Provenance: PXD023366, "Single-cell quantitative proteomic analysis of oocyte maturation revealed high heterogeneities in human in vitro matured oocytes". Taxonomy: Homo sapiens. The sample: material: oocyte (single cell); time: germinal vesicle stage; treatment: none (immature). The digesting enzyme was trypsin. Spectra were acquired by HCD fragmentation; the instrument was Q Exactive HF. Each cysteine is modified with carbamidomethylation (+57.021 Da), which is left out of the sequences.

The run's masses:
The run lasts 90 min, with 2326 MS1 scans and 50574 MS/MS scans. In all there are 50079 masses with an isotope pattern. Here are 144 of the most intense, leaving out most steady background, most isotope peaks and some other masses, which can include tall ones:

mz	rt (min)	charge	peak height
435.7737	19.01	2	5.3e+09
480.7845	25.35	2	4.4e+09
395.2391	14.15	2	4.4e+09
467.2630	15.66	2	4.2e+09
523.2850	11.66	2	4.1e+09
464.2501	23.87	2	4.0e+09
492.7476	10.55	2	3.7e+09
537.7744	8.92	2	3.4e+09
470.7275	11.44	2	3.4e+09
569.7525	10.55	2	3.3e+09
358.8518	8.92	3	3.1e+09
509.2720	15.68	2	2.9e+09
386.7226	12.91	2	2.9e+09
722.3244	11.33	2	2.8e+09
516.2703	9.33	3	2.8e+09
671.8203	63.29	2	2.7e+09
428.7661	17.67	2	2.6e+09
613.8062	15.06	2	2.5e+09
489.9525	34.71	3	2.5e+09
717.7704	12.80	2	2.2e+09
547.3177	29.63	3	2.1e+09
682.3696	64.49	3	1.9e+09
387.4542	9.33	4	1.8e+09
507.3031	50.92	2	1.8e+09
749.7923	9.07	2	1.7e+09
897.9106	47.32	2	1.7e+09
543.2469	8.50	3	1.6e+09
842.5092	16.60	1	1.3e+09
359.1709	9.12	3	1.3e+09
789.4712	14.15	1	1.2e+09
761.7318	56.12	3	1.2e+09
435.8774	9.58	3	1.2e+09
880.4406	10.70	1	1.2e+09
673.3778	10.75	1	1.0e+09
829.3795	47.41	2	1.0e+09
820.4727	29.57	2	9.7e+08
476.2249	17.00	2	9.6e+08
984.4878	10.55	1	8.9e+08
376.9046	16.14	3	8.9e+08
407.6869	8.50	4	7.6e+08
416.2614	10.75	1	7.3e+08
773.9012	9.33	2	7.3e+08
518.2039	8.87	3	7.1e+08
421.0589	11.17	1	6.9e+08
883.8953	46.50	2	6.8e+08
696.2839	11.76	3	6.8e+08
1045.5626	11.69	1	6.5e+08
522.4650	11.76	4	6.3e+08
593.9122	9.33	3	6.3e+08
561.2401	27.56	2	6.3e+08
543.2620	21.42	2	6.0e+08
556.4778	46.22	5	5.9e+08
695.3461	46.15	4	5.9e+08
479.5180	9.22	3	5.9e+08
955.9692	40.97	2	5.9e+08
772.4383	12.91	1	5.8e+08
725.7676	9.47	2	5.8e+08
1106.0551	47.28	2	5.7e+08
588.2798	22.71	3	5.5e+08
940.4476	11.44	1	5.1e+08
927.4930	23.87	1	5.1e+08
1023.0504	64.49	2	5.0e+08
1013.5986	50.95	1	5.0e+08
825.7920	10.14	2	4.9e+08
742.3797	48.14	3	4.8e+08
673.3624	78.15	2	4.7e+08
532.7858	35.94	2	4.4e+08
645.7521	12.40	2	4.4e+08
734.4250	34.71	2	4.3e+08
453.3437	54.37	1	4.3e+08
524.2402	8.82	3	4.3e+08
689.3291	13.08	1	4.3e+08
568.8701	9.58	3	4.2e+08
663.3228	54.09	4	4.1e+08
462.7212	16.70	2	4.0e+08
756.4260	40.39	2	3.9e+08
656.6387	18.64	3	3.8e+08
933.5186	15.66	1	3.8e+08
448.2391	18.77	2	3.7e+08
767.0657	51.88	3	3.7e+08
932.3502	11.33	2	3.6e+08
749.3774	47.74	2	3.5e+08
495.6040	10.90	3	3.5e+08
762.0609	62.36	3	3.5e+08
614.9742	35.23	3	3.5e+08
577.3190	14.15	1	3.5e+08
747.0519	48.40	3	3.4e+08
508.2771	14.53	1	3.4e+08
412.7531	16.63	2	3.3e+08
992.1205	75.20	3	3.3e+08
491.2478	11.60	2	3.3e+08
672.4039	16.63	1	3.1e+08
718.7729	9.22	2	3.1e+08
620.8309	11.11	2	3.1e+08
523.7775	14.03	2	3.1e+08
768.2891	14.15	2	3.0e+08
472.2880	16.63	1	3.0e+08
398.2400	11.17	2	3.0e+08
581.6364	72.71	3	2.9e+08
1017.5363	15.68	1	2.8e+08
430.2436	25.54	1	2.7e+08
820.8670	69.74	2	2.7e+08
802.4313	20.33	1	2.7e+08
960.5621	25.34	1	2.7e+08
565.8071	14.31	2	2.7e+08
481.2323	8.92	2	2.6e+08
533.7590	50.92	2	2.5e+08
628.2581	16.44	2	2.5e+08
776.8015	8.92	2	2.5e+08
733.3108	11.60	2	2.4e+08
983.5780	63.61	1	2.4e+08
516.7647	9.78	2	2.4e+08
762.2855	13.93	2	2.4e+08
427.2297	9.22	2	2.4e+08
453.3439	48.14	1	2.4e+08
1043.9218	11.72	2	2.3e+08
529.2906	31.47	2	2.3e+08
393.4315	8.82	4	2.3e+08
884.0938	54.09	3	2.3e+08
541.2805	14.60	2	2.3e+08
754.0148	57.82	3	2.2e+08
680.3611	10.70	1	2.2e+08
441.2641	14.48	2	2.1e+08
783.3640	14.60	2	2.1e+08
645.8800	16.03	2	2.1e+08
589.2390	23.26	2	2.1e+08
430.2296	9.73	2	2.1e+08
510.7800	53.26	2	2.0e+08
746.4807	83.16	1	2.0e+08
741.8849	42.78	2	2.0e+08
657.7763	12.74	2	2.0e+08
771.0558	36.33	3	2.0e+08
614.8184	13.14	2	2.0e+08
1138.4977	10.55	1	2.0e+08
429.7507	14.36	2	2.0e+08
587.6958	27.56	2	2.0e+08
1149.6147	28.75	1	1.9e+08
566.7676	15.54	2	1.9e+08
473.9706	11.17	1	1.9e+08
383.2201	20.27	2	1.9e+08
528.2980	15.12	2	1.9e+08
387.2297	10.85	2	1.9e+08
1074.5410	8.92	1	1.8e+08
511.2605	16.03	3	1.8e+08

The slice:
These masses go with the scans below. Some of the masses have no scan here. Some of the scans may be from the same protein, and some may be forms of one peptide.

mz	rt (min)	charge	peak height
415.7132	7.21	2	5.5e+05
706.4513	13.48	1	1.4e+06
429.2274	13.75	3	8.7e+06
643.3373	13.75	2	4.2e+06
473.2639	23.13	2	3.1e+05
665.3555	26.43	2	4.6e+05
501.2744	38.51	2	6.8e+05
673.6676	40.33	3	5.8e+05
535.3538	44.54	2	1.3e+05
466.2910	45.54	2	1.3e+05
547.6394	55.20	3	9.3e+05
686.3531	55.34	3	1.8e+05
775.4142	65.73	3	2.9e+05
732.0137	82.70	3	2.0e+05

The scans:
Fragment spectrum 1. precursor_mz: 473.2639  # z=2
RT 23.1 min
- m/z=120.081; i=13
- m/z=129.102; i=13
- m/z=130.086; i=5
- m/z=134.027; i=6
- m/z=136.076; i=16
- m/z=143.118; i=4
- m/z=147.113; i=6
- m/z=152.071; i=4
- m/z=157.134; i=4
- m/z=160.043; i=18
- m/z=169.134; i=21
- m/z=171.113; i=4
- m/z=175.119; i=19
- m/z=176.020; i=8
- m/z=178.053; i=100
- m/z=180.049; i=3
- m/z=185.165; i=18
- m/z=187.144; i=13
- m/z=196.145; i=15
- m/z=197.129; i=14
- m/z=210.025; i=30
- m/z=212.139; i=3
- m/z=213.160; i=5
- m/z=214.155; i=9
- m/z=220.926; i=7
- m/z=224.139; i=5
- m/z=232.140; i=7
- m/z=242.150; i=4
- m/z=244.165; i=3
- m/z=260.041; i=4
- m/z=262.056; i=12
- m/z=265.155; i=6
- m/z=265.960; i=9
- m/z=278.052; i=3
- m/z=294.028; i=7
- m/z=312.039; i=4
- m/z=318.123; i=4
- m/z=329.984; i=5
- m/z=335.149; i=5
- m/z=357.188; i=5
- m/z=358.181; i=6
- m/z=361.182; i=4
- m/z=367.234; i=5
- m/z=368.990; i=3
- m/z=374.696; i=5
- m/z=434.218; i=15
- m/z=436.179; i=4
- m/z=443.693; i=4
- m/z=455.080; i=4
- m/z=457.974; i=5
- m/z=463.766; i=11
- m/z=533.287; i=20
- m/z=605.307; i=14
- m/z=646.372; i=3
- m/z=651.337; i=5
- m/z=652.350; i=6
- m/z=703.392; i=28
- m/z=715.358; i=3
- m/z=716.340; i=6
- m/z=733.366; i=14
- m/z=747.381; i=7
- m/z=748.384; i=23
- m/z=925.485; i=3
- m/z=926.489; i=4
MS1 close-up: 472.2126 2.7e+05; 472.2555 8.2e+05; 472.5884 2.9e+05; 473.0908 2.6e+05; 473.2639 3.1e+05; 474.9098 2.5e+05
Likeliest peptide: VLQMLEGR (90%)
From: LisH domain-containing protein ARMC9 (ARMC9, Q7Z3E5)
Peak assignments: y(1) 175.119; y(2) 232.140; y(3) 361.182; y(5) 605.307; y(6) 733.366; b(2) 213.160; y(6)-18 715.358; y(6)-17 716.340; y(6)-18^2 358.181; a(2) 185.165

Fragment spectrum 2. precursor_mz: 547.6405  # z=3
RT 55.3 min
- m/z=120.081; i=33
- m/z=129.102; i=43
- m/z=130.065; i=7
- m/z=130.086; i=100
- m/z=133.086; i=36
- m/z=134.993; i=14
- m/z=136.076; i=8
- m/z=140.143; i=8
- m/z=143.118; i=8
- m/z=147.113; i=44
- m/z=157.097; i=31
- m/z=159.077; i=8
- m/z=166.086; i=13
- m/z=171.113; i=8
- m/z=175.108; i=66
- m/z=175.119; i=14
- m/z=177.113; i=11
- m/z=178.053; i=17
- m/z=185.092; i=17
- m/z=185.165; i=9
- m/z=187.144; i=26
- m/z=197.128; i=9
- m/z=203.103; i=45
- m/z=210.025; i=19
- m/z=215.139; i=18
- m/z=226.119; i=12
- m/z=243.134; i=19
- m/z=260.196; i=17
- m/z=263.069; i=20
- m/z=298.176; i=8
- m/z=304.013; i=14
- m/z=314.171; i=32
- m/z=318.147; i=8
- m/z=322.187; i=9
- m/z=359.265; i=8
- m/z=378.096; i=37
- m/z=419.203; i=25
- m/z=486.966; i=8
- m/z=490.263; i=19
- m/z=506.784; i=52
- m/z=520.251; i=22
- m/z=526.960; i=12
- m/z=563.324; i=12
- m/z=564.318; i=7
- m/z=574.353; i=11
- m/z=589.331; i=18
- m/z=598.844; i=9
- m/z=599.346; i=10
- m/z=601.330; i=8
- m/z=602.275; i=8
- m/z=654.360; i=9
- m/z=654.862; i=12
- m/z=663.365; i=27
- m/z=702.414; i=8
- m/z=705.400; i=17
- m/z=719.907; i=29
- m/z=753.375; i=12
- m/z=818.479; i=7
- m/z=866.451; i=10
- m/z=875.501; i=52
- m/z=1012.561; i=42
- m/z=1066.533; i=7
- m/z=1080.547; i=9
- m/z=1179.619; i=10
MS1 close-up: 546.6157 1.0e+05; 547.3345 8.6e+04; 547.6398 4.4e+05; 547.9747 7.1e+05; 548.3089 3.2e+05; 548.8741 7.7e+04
Likeliest peptide: TTIEAIHGLMSQVIK (99%)
From: COP9 signalosome complex subunit 5 (COPS5, Q92905)
Peak assignments: y(1) 147.113; y(2) 260.196; y(3) 359.265; y(5) 574.353; y(6) 705.400; y(7) 818.479; y(8) 875.501; y(9) 1012.561; y(9)^2 506.784; y(10)^2 563.324; y(11)^2 598.844; y(12)^2 663.365; y(13)^2 719.907; b(2) 203.103; y(1)-18 129.102; y(1)-17 130.086; y(12)-18^2 654.360; b(2)-18 185.092; b(3)-18 298.176; a(2) 175.108; int(GL-28) 143.118; int(GL) 171.113; int(TI-28) 187.144; int(TI-18) 197.128; int(TI) 215.139; int(IE) 243.134; int(IEA) 314.171; int(AIH) 322.187; y(11)^2 isotope 599.346; y(12)-18^2 isotope 654.862

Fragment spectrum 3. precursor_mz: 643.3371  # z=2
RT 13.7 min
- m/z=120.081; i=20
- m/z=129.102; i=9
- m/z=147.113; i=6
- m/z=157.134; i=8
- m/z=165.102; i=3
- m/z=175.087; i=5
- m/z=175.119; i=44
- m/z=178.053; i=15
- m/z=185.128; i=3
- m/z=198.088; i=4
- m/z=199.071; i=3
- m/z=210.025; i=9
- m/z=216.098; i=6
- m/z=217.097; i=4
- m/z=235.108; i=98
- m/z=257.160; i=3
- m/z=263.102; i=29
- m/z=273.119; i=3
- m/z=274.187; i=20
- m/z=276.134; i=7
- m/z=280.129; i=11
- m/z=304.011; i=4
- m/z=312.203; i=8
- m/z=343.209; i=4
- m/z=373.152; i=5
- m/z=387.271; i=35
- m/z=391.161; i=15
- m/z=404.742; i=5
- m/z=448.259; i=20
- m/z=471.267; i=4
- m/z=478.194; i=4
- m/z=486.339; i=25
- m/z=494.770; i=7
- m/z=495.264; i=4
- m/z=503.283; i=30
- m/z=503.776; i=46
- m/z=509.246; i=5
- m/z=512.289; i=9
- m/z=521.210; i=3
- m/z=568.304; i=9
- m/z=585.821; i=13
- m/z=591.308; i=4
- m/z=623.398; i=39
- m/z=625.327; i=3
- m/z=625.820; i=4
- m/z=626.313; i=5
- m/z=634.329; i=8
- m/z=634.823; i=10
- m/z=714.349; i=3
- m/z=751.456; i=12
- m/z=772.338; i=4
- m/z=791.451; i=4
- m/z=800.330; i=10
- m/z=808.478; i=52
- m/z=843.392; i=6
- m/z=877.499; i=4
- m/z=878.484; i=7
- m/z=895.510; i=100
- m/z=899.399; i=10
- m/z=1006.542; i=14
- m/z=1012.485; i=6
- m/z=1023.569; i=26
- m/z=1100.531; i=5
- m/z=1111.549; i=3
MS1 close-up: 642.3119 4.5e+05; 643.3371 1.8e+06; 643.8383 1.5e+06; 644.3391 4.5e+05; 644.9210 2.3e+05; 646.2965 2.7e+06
Likeliest peptide: DFQSGQHVIVR (99%)
From: Vesicle-fusing ATPase (NSF, P46459)
Peak assignments: y(1) 175.119; y(2) 274.187; y(3) 387.271; y(4) 486.339; y(5) 623.398; y(5)^2 312.203; y(6) 751.456; y(7) 808.478; y(7)^2 404.742; y(8) 895.510; y(8)^2 448.259; y(9) 1023.569; y(9)^2 512.289; y(10)^2 585.821; b(2) 263.102; b(3) 391.161; b(4) 478.194; b(7) 800.330; b(8) 899.399; b(9) 1012.485; b(10) 1111.549; y(2)-17 257.160; y(7)-17 791.451; y(8)-18 877.499; y(8)-17 878.484; y(9)-17 1006.542; y(9)-18^2 503.283; y(9)-17^2 503.776; b(3)-18 373.152; a(2) 235.108; a(7) 772.338; precursor-18^2 634.329; precursor-17^2 634.823; int(QS-18) 198.088; int(QS) 216.098; int(QSG) 273.119; int(FQ) 276.134; imm(F) 120.081

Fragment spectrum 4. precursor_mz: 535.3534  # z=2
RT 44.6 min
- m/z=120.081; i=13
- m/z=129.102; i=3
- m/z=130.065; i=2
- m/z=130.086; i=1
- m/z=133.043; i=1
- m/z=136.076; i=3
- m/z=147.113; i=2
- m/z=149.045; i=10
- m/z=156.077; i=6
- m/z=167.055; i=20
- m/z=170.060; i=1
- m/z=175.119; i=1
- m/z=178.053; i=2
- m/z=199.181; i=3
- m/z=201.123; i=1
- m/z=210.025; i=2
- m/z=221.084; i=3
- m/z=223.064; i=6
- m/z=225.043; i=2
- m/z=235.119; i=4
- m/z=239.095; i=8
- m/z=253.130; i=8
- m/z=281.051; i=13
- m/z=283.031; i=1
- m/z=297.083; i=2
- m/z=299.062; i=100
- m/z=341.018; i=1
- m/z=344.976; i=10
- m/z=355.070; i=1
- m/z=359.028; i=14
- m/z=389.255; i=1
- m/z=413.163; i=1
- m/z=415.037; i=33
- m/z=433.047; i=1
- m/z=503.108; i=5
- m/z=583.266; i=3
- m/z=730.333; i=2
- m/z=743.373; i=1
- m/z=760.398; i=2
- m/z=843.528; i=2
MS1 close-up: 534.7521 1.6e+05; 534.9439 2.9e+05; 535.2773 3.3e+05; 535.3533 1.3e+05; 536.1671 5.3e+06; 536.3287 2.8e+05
Likeliest peptide: IINGIIISVK (60%)
From: Voltage-gated hydrogen channel 1 (HVCN1, Q96D96), if the peptide is right
Peak assignments: y(1) 147.113; y(8) 843.528; y(1)-18 129.102; y(1)-17 130.086; a(2) 199.181

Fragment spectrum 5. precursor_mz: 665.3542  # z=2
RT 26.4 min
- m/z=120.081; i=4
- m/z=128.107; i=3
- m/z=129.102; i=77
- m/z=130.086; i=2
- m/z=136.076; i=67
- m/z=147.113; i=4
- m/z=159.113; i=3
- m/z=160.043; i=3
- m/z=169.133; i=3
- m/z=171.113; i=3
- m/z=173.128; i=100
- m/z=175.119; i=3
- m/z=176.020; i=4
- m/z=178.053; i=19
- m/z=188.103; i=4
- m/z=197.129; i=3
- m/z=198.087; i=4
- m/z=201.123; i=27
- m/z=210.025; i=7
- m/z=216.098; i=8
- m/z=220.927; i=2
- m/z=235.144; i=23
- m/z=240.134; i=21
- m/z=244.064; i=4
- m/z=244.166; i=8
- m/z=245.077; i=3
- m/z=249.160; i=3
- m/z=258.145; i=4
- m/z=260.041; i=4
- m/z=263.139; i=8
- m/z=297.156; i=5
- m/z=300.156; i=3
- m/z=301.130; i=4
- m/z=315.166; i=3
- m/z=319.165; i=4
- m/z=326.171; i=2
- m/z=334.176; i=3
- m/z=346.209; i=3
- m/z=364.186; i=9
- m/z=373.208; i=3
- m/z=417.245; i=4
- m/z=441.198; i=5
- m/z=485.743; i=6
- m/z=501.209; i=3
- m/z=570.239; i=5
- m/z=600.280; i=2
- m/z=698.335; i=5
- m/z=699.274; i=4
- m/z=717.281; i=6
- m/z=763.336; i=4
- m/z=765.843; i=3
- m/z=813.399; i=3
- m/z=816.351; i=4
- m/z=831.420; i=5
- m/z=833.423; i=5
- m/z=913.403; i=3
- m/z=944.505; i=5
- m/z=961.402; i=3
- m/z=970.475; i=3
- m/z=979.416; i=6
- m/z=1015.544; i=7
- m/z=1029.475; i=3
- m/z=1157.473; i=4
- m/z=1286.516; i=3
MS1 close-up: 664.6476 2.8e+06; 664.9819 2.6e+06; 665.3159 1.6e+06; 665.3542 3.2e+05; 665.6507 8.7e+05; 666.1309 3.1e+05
Likeliest peptide: NTVALDADIAAQK (90%)
From: Very low-density lipoprotein receptor (VLDLR, P98155)
Peak assignments: y(1) 147.113; y(3) 346.209; y(4) 417.245; y(8) 831.420; y(9) 944.505; y(10) 1015.544; b(2) 216.098; b(3) 315.166; y(1)-18 129.102; y(1)-17 130.086; y(2)-17 258.145; b(2)-18 198.087; b(3)-18 297.156; a(2) 188.103
Probably co-isolated: SLYVAEYHSEPVEDEKP (3+, m/z 664.65): b(2) 201.123; y(2) 244.166; b(3) 364.186; y(3) 373.208; y(7) 813.399; y(9) 1029.475

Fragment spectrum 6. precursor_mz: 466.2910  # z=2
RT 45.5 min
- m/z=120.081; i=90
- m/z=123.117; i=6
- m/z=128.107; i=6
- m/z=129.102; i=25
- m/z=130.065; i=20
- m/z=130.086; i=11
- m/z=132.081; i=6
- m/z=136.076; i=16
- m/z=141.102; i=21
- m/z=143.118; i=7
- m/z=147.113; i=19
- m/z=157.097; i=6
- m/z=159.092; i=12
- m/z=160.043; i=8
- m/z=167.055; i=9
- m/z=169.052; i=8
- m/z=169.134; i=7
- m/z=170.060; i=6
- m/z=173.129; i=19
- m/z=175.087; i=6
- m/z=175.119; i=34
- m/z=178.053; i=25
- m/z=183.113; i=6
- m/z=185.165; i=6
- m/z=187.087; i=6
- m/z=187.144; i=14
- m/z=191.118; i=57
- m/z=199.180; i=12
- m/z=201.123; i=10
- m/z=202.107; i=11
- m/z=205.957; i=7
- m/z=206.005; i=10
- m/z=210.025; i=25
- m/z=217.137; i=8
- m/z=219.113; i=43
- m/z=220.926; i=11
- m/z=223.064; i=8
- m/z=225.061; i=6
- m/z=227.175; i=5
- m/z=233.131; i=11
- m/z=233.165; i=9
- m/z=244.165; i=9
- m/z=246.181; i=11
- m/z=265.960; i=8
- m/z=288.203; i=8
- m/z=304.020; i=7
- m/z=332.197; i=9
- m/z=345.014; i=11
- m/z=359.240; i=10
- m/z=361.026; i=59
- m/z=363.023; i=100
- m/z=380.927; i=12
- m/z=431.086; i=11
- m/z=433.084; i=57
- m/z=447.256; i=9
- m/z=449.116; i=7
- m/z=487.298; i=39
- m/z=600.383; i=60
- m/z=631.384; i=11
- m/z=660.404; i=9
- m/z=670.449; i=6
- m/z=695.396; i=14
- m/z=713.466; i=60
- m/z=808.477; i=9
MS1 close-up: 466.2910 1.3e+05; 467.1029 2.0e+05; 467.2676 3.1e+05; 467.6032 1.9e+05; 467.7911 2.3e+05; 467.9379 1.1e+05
Likeliest peptide: AFLLQALR (99%)
From: LisH domain-containing protein ARMC9 (ARMC9, Q7Z3E5)
Peak assignments: y(1) 175.119; y(2) 288.203; y(3) 359.240; y(4) 487.298; y(5) 600.383; y(6) 713.466; b(2) 219.113; b(3) 332.197; a(2) 191.118; imm(F) 120.081

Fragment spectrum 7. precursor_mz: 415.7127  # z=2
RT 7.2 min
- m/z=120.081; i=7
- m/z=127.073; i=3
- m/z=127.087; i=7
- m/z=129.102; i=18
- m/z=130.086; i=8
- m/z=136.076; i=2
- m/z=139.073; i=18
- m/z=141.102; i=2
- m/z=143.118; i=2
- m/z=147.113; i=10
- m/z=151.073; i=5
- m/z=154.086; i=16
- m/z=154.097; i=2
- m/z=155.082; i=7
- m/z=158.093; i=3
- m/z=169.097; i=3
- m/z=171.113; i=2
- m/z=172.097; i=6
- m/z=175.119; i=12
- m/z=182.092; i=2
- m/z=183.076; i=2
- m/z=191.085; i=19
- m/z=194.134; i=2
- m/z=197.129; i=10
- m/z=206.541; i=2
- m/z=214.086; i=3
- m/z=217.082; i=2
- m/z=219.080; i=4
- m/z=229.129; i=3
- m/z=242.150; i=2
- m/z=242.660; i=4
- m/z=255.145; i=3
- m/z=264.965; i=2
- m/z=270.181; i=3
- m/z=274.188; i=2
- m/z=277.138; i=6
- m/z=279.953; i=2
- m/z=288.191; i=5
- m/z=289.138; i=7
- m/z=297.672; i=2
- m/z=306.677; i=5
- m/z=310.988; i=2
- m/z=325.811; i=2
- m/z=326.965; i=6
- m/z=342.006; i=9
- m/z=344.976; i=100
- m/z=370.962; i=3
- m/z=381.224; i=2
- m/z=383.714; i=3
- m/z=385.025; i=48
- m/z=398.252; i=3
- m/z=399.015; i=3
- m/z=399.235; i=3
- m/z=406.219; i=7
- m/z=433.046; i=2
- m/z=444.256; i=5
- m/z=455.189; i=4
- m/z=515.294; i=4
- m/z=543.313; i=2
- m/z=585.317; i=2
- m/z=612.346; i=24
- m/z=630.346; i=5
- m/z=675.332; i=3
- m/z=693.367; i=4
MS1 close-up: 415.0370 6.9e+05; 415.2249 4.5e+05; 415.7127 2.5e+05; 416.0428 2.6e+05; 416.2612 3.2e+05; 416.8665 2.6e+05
Likeliest peptide: M(+15.99)APATAPR (99%)
From: Histone H1.8 (H1-8, Q8IZA3)
Peak assignments: y(1) 175.119; y(4) 444.256; y(5) 515.294; y(6) 612.346; y(6)^2 306.677; b(2) 219.080; y(1)-17 158.093; y(2)-17 255.145; y(6)-18^2 297.672; b(2)-64 155.082; a(2) 191.085; precursor-64^2 383.714

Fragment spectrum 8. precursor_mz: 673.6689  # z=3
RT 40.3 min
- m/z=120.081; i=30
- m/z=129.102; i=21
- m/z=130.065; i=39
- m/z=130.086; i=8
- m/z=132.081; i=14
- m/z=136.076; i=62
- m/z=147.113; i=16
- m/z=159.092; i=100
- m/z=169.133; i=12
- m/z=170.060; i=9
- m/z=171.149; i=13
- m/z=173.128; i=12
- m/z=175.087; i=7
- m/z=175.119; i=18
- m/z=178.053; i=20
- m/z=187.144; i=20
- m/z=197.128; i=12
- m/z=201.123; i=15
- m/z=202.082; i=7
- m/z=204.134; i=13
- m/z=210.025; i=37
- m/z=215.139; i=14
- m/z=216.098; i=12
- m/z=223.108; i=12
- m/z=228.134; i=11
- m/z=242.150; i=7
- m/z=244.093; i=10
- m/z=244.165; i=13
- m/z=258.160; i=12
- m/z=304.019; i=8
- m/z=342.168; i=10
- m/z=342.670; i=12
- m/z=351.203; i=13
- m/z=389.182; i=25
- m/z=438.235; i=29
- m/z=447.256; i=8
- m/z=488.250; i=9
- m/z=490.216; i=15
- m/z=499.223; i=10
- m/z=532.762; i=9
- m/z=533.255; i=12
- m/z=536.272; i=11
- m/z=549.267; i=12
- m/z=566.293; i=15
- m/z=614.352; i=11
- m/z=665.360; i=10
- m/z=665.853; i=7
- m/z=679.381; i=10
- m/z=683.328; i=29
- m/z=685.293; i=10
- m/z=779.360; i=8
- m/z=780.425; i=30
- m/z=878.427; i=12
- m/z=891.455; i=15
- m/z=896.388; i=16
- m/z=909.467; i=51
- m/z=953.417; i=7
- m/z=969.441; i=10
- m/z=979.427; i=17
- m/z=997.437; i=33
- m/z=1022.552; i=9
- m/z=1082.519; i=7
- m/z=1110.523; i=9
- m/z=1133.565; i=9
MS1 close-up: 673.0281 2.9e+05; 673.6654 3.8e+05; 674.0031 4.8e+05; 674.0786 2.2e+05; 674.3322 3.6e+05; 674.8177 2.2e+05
Likeliest peptide: YSYRDPNTIETLQSFGK (99%)
From: Presequence protease, mitochondrial (PITRM1, Q5JRX3)
Peak assignments: y(1) 147.113; y(2) 204.134; y(3) 351.203; y(4) 438.235; y(5) 566.293; y(6) 679.381; y(7) 780.425; y(8) 909.467; y(9) 1022.552; b(5) 685.293; b(7) 896.388; b(8) 997.437; b(8)^2 499.223; b(9) 1110.523; y(1)-18 129.102; y(1)-17 130.086; y(5)-17 549.267; y(8)-18 891.455; b(8)-18 979.427; b(8)-18^2 490.216; a(2) 223.108; a(8) 969.441; int(TI-28) 187.144; int(TI-18) 197.128; int(TI) 215.139; int(NT) 216.098; int(LQ) 242.150; imm(F) 120.081; imm(Y) 136.076

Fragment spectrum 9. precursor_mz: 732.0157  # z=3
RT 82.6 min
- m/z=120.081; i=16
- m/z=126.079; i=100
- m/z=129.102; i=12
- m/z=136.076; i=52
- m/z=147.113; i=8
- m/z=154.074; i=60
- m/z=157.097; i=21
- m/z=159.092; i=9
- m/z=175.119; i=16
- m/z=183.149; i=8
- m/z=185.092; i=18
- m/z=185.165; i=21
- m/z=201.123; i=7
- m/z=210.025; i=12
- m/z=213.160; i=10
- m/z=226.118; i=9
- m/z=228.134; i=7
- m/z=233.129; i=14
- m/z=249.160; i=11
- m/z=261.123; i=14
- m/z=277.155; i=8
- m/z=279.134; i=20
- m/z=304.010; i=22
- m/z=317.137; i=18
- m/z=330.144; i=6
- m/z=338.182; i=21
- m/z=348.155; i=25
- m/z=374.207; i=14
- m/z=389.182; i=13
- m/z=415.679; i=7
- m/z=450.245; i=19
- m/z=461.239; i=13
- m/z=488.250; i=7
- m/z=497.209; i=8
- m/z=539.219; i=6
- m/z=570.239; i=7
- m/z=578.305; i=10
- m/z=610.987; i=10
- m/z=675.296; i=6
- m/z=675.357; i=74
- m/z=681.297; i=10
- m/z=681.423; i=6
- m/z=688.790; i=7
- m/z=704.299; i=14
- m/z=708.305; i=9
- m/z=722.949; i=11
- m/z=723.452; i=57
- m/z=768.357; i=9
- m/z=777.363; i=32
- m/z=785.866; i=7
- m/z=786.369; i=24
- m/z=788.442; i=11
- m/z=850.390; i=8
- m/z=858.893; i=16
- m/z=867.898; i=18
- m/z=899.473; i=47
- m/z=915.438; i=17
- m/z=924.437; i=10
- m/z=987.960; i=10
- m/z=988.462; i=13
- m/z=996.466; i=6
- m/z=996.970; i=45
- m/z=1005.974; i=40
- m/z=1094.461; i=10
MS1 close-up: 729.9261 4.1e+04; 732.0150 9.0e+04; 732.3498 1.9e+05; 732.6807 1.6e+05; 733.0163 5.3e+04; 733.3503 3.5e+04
Likeliest peptide: SPYLYPLYGLGELPQGFAR + an iron(III) ion in place of three protons (+52.911 Da) (site open) (90%)
From: Rab GDP dissociation inhibitor beta (GDI2, P50395) (or a close relative)
Peak assignments: y(1) 175.119; y(4) 450.245; y(5) 578.305; y(6) 675.357; y(6)^2 338.182; y(7) 788.442; y(14)^2 785.866; b(2) 185.092; b(3) 348.155; b(4) 461.239; y(17)-18^2 996.466; b(3)-18 330.144; a(2) 157.097; int(GLG) 228.134; int(PYL) 374.207; imm(F) 120.081; imm(Y) 136.076

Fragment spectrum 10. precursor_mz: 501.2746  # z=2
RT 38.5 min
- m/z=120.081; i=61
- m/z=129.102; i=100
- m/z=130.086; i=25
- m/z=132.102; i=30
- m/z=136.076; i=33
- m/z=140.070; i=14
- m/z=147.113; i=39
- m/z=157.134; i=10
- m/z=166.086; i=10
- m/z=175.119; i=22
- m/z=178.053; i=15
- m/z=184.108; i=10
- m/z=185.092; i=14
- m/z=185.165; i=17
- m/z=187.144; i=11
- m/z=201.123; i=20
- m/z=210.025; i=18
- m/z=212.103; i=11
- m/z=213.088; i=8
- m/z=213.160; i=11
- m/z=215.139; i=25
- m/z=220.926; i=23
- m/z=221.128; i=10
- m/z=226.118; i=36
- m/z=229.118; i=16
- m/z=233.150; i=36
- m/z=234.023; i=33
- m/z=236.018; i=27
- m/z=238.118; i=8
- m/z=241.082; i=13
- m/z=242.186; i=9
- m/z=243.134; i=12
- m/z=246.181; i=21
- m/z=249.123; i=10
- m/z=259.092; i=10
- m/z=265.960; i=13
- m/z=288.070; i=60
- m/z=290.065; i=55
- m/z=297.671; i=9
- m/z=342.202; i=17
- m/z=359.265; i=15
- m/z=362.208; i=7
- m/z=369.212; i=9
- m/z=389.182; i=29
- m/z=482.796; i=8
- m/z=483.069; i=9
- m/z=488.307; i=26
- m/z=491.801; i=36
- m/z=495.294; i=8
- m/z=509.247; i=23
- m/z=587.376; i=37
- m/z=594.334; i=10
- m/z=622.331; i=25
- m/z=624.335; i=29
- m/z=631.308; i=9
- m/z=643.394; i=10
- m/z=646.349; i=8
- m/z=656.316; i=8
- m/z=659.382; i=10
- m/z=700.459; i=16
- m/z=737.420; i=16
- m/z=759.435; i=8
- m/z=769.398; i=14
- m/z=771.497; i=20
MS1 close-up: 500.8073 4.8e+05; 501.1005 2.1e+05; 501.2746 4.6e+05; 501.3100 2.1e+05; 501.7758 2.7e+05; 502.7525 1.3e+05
Likeliest peptide: LSHNGIFTL (99%)
From: Presequence protease, mitochondrial (PITRM1, Q5JRX3)
Peak assignments: y(1) 132.102; y(2) 233.150; b(2) 201.123; b(5) 509.247; b(6) 622.331; b(7) 769.398; y(2)-18 215.139; y(3)-18 362.208; a(6) 594.334; imm(F) 120.081

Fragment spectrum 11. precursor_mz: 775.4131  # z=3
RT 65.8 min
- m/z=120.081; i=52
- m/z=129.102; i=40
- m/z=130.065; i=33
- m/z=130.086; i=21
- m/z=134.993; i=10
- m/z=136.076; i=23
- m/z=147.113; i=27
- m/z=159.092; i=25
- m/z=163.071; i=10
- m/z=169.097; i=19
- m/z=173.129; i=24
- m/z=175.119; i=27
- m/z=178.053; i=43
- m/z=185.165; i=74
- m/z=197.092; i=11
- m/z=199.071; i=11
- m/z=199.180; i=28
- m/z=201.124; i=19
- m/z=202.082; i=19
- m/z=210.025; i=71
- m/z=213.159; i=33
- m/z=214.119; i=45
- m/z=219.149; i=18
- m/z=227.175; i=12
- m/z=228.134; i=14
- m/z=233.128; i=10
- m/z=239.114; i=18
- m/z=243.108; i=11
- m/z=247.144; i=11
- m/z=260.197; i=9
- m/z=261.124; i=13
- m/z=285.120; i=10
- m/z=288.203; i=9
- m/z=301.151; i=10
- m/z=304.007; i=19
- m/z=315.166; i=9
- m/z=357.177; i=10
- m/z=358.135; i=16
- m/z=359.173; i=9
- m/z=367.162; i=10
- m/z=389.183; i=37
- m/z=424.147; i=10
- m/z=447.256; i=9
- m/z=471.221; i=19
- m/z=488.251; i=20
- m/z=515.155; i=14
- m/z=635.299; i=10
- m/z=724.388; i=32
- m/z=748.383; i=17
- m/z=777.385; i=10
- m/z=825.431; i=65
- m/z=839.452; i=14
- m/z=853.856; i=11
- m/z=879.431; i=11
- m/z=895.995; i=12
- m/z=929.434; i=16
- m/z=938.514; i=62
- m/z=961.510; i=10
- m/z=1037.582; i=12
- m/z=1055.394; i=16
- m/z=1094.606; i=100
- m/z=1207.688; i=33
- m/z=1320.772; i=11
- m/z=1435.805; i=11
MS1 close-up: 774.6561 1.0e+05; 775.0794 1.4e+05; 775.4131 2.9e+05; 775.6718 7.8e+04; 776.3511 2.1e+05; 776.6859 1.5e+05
Likeliest peptide: VNSTMLNQDLIGVLTGNQHLR as its M+1 isotope (99%)
From: NACHT, LRR and PYD domains-containing protein 8 (NLRP8, Q86W28)
Peak assignments: y(1) 175.119; y(2) 288.203; y(6) 724.388; y(7) 825.431; y(8) 938.514; y(9) 1037.582; y(10) 1094.606; y(11) 1207.688; y(12) 1320.772; y(13) 1435.805; y(15)^2 839.452; y(16)^2 895.995; y(17)^2 961.510; b(2) 214.119; b(3) 301.151; b(2)-17 197.092; int(QDL) 357.177; int(NQD) 358.135; int(MLN) 359.173; int(LNQD) 471.221

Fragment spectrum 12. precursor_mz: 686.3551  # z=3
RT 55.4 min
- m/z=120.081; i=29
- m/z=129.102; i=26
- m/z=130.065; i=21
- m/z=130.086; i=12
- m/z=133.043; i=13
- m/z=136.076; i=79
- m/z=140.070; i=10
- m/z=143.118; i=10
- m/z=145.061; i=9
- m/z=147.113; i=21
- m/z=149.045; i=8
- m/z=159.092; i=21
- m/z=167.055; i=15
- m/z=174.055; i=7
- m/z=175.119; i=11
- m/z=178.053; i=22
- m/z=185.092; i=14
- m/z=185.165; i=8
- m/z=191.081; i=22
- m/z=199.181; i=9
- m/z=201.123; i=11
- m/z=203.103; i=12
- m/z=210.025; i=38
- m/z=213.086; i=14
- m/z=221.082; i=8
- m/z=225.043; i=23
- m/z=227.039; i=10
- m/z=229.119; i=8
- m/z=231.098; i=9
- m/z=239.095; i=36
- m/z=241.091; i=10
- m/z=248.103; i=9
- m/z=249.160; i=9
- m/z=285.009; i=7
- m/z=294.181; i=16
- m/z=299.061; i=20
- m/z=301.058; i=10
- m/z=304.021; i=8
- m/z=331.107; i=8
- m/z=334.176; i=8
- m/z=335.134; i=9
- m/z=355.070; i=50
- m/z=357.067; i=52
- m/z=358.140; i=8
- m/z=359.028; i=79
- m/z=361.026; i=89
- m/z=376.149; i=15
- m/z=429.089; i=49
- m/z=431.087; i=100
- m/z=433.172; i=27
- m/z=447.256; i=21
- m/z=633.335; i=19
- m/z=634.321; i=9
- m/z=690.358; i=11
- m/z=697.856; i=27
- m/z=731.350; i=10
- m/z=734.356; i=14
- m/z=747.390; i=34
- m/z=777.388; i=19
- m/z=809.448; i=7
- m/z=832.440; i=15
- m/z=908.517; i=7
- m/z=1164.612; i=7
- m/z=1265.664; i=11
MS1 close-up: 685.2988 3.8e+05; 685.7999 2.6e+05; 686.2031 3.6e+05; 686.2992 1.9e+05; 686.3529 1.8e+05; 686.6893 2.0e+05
Likeliest peptide: ETYGLVETFNLRPNEFK (90%)
From: ATP synthase mitochondrial F1 complex assembly factor 1 (ATPAF1, Q5TC12)
Peak assignments: y(1) 147.113; y(2) 294.181; y(5) 634.321; y(9) 1164.612; y(10) 1265.664; y(10)^2 633.335; y(11)^2 697.856; y(12)^2 747.390; y(14)^2 832.440; b(2) 231.098; y(1)-18 129.102; y(1)-17 130.086; b(2)-18 213.086; b(3)-18 376.149; b(4)-18 433.172; a(2) 203.103; int(YGL) 334.176; imm(F) 120.081; imm(Y) 136.076

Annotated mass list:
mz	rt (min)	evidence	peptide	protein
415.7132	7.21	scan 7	M(+15.99)APATAPR	H1-8
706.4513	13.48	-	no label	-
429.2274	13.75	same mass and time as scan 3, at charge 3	DFQSGQHVIVR	NSF
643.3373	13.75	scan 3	DFQSGQHVIVR	NSF
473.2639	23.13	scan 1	VLQMLEGR	ARMC9
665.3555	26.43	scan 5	NTVALDADIAAQK	VLDLR
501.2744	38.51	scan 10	LSHNGIFTL	PITRM1
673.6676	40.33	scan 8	YSYRDPNTIETLQSFGK	PITRM1
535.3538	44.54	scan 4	IINGIIISVK (uncertain)	HVCN1, if the peptide is right
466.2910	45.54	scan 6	AFLLQALR	ARMC9
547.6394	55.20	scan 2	TTIEAIHGLMSQVIK	COPS5
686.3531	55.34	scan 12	ETYGLVETFNLRPNEFK	ATPAF1
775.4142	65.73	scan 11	VNSTMLNQDLIGVLTGNQHLR as its M+1 isotope	NLRP8
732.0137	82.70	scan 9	SPYLYPLYGLGELPQGFAR plus an iron(III) ion in place of three protons (+52.911 Da), site not determined	GDI2 (or a close relative)

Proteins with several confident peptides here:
- Scans 1 and 6: 2 peptides of LisH domain-containing protein ARMC9 (ARMC9, Q7Z3E5). These scans cover residues 334-341 and 414-421 of its 818 residues.
- Scans 8 and 10: 2 peptides of Presequence protease, mitochondrial (PITRM1, Q5JRX3). These scans cover residues 912-937 of its 1037 residues.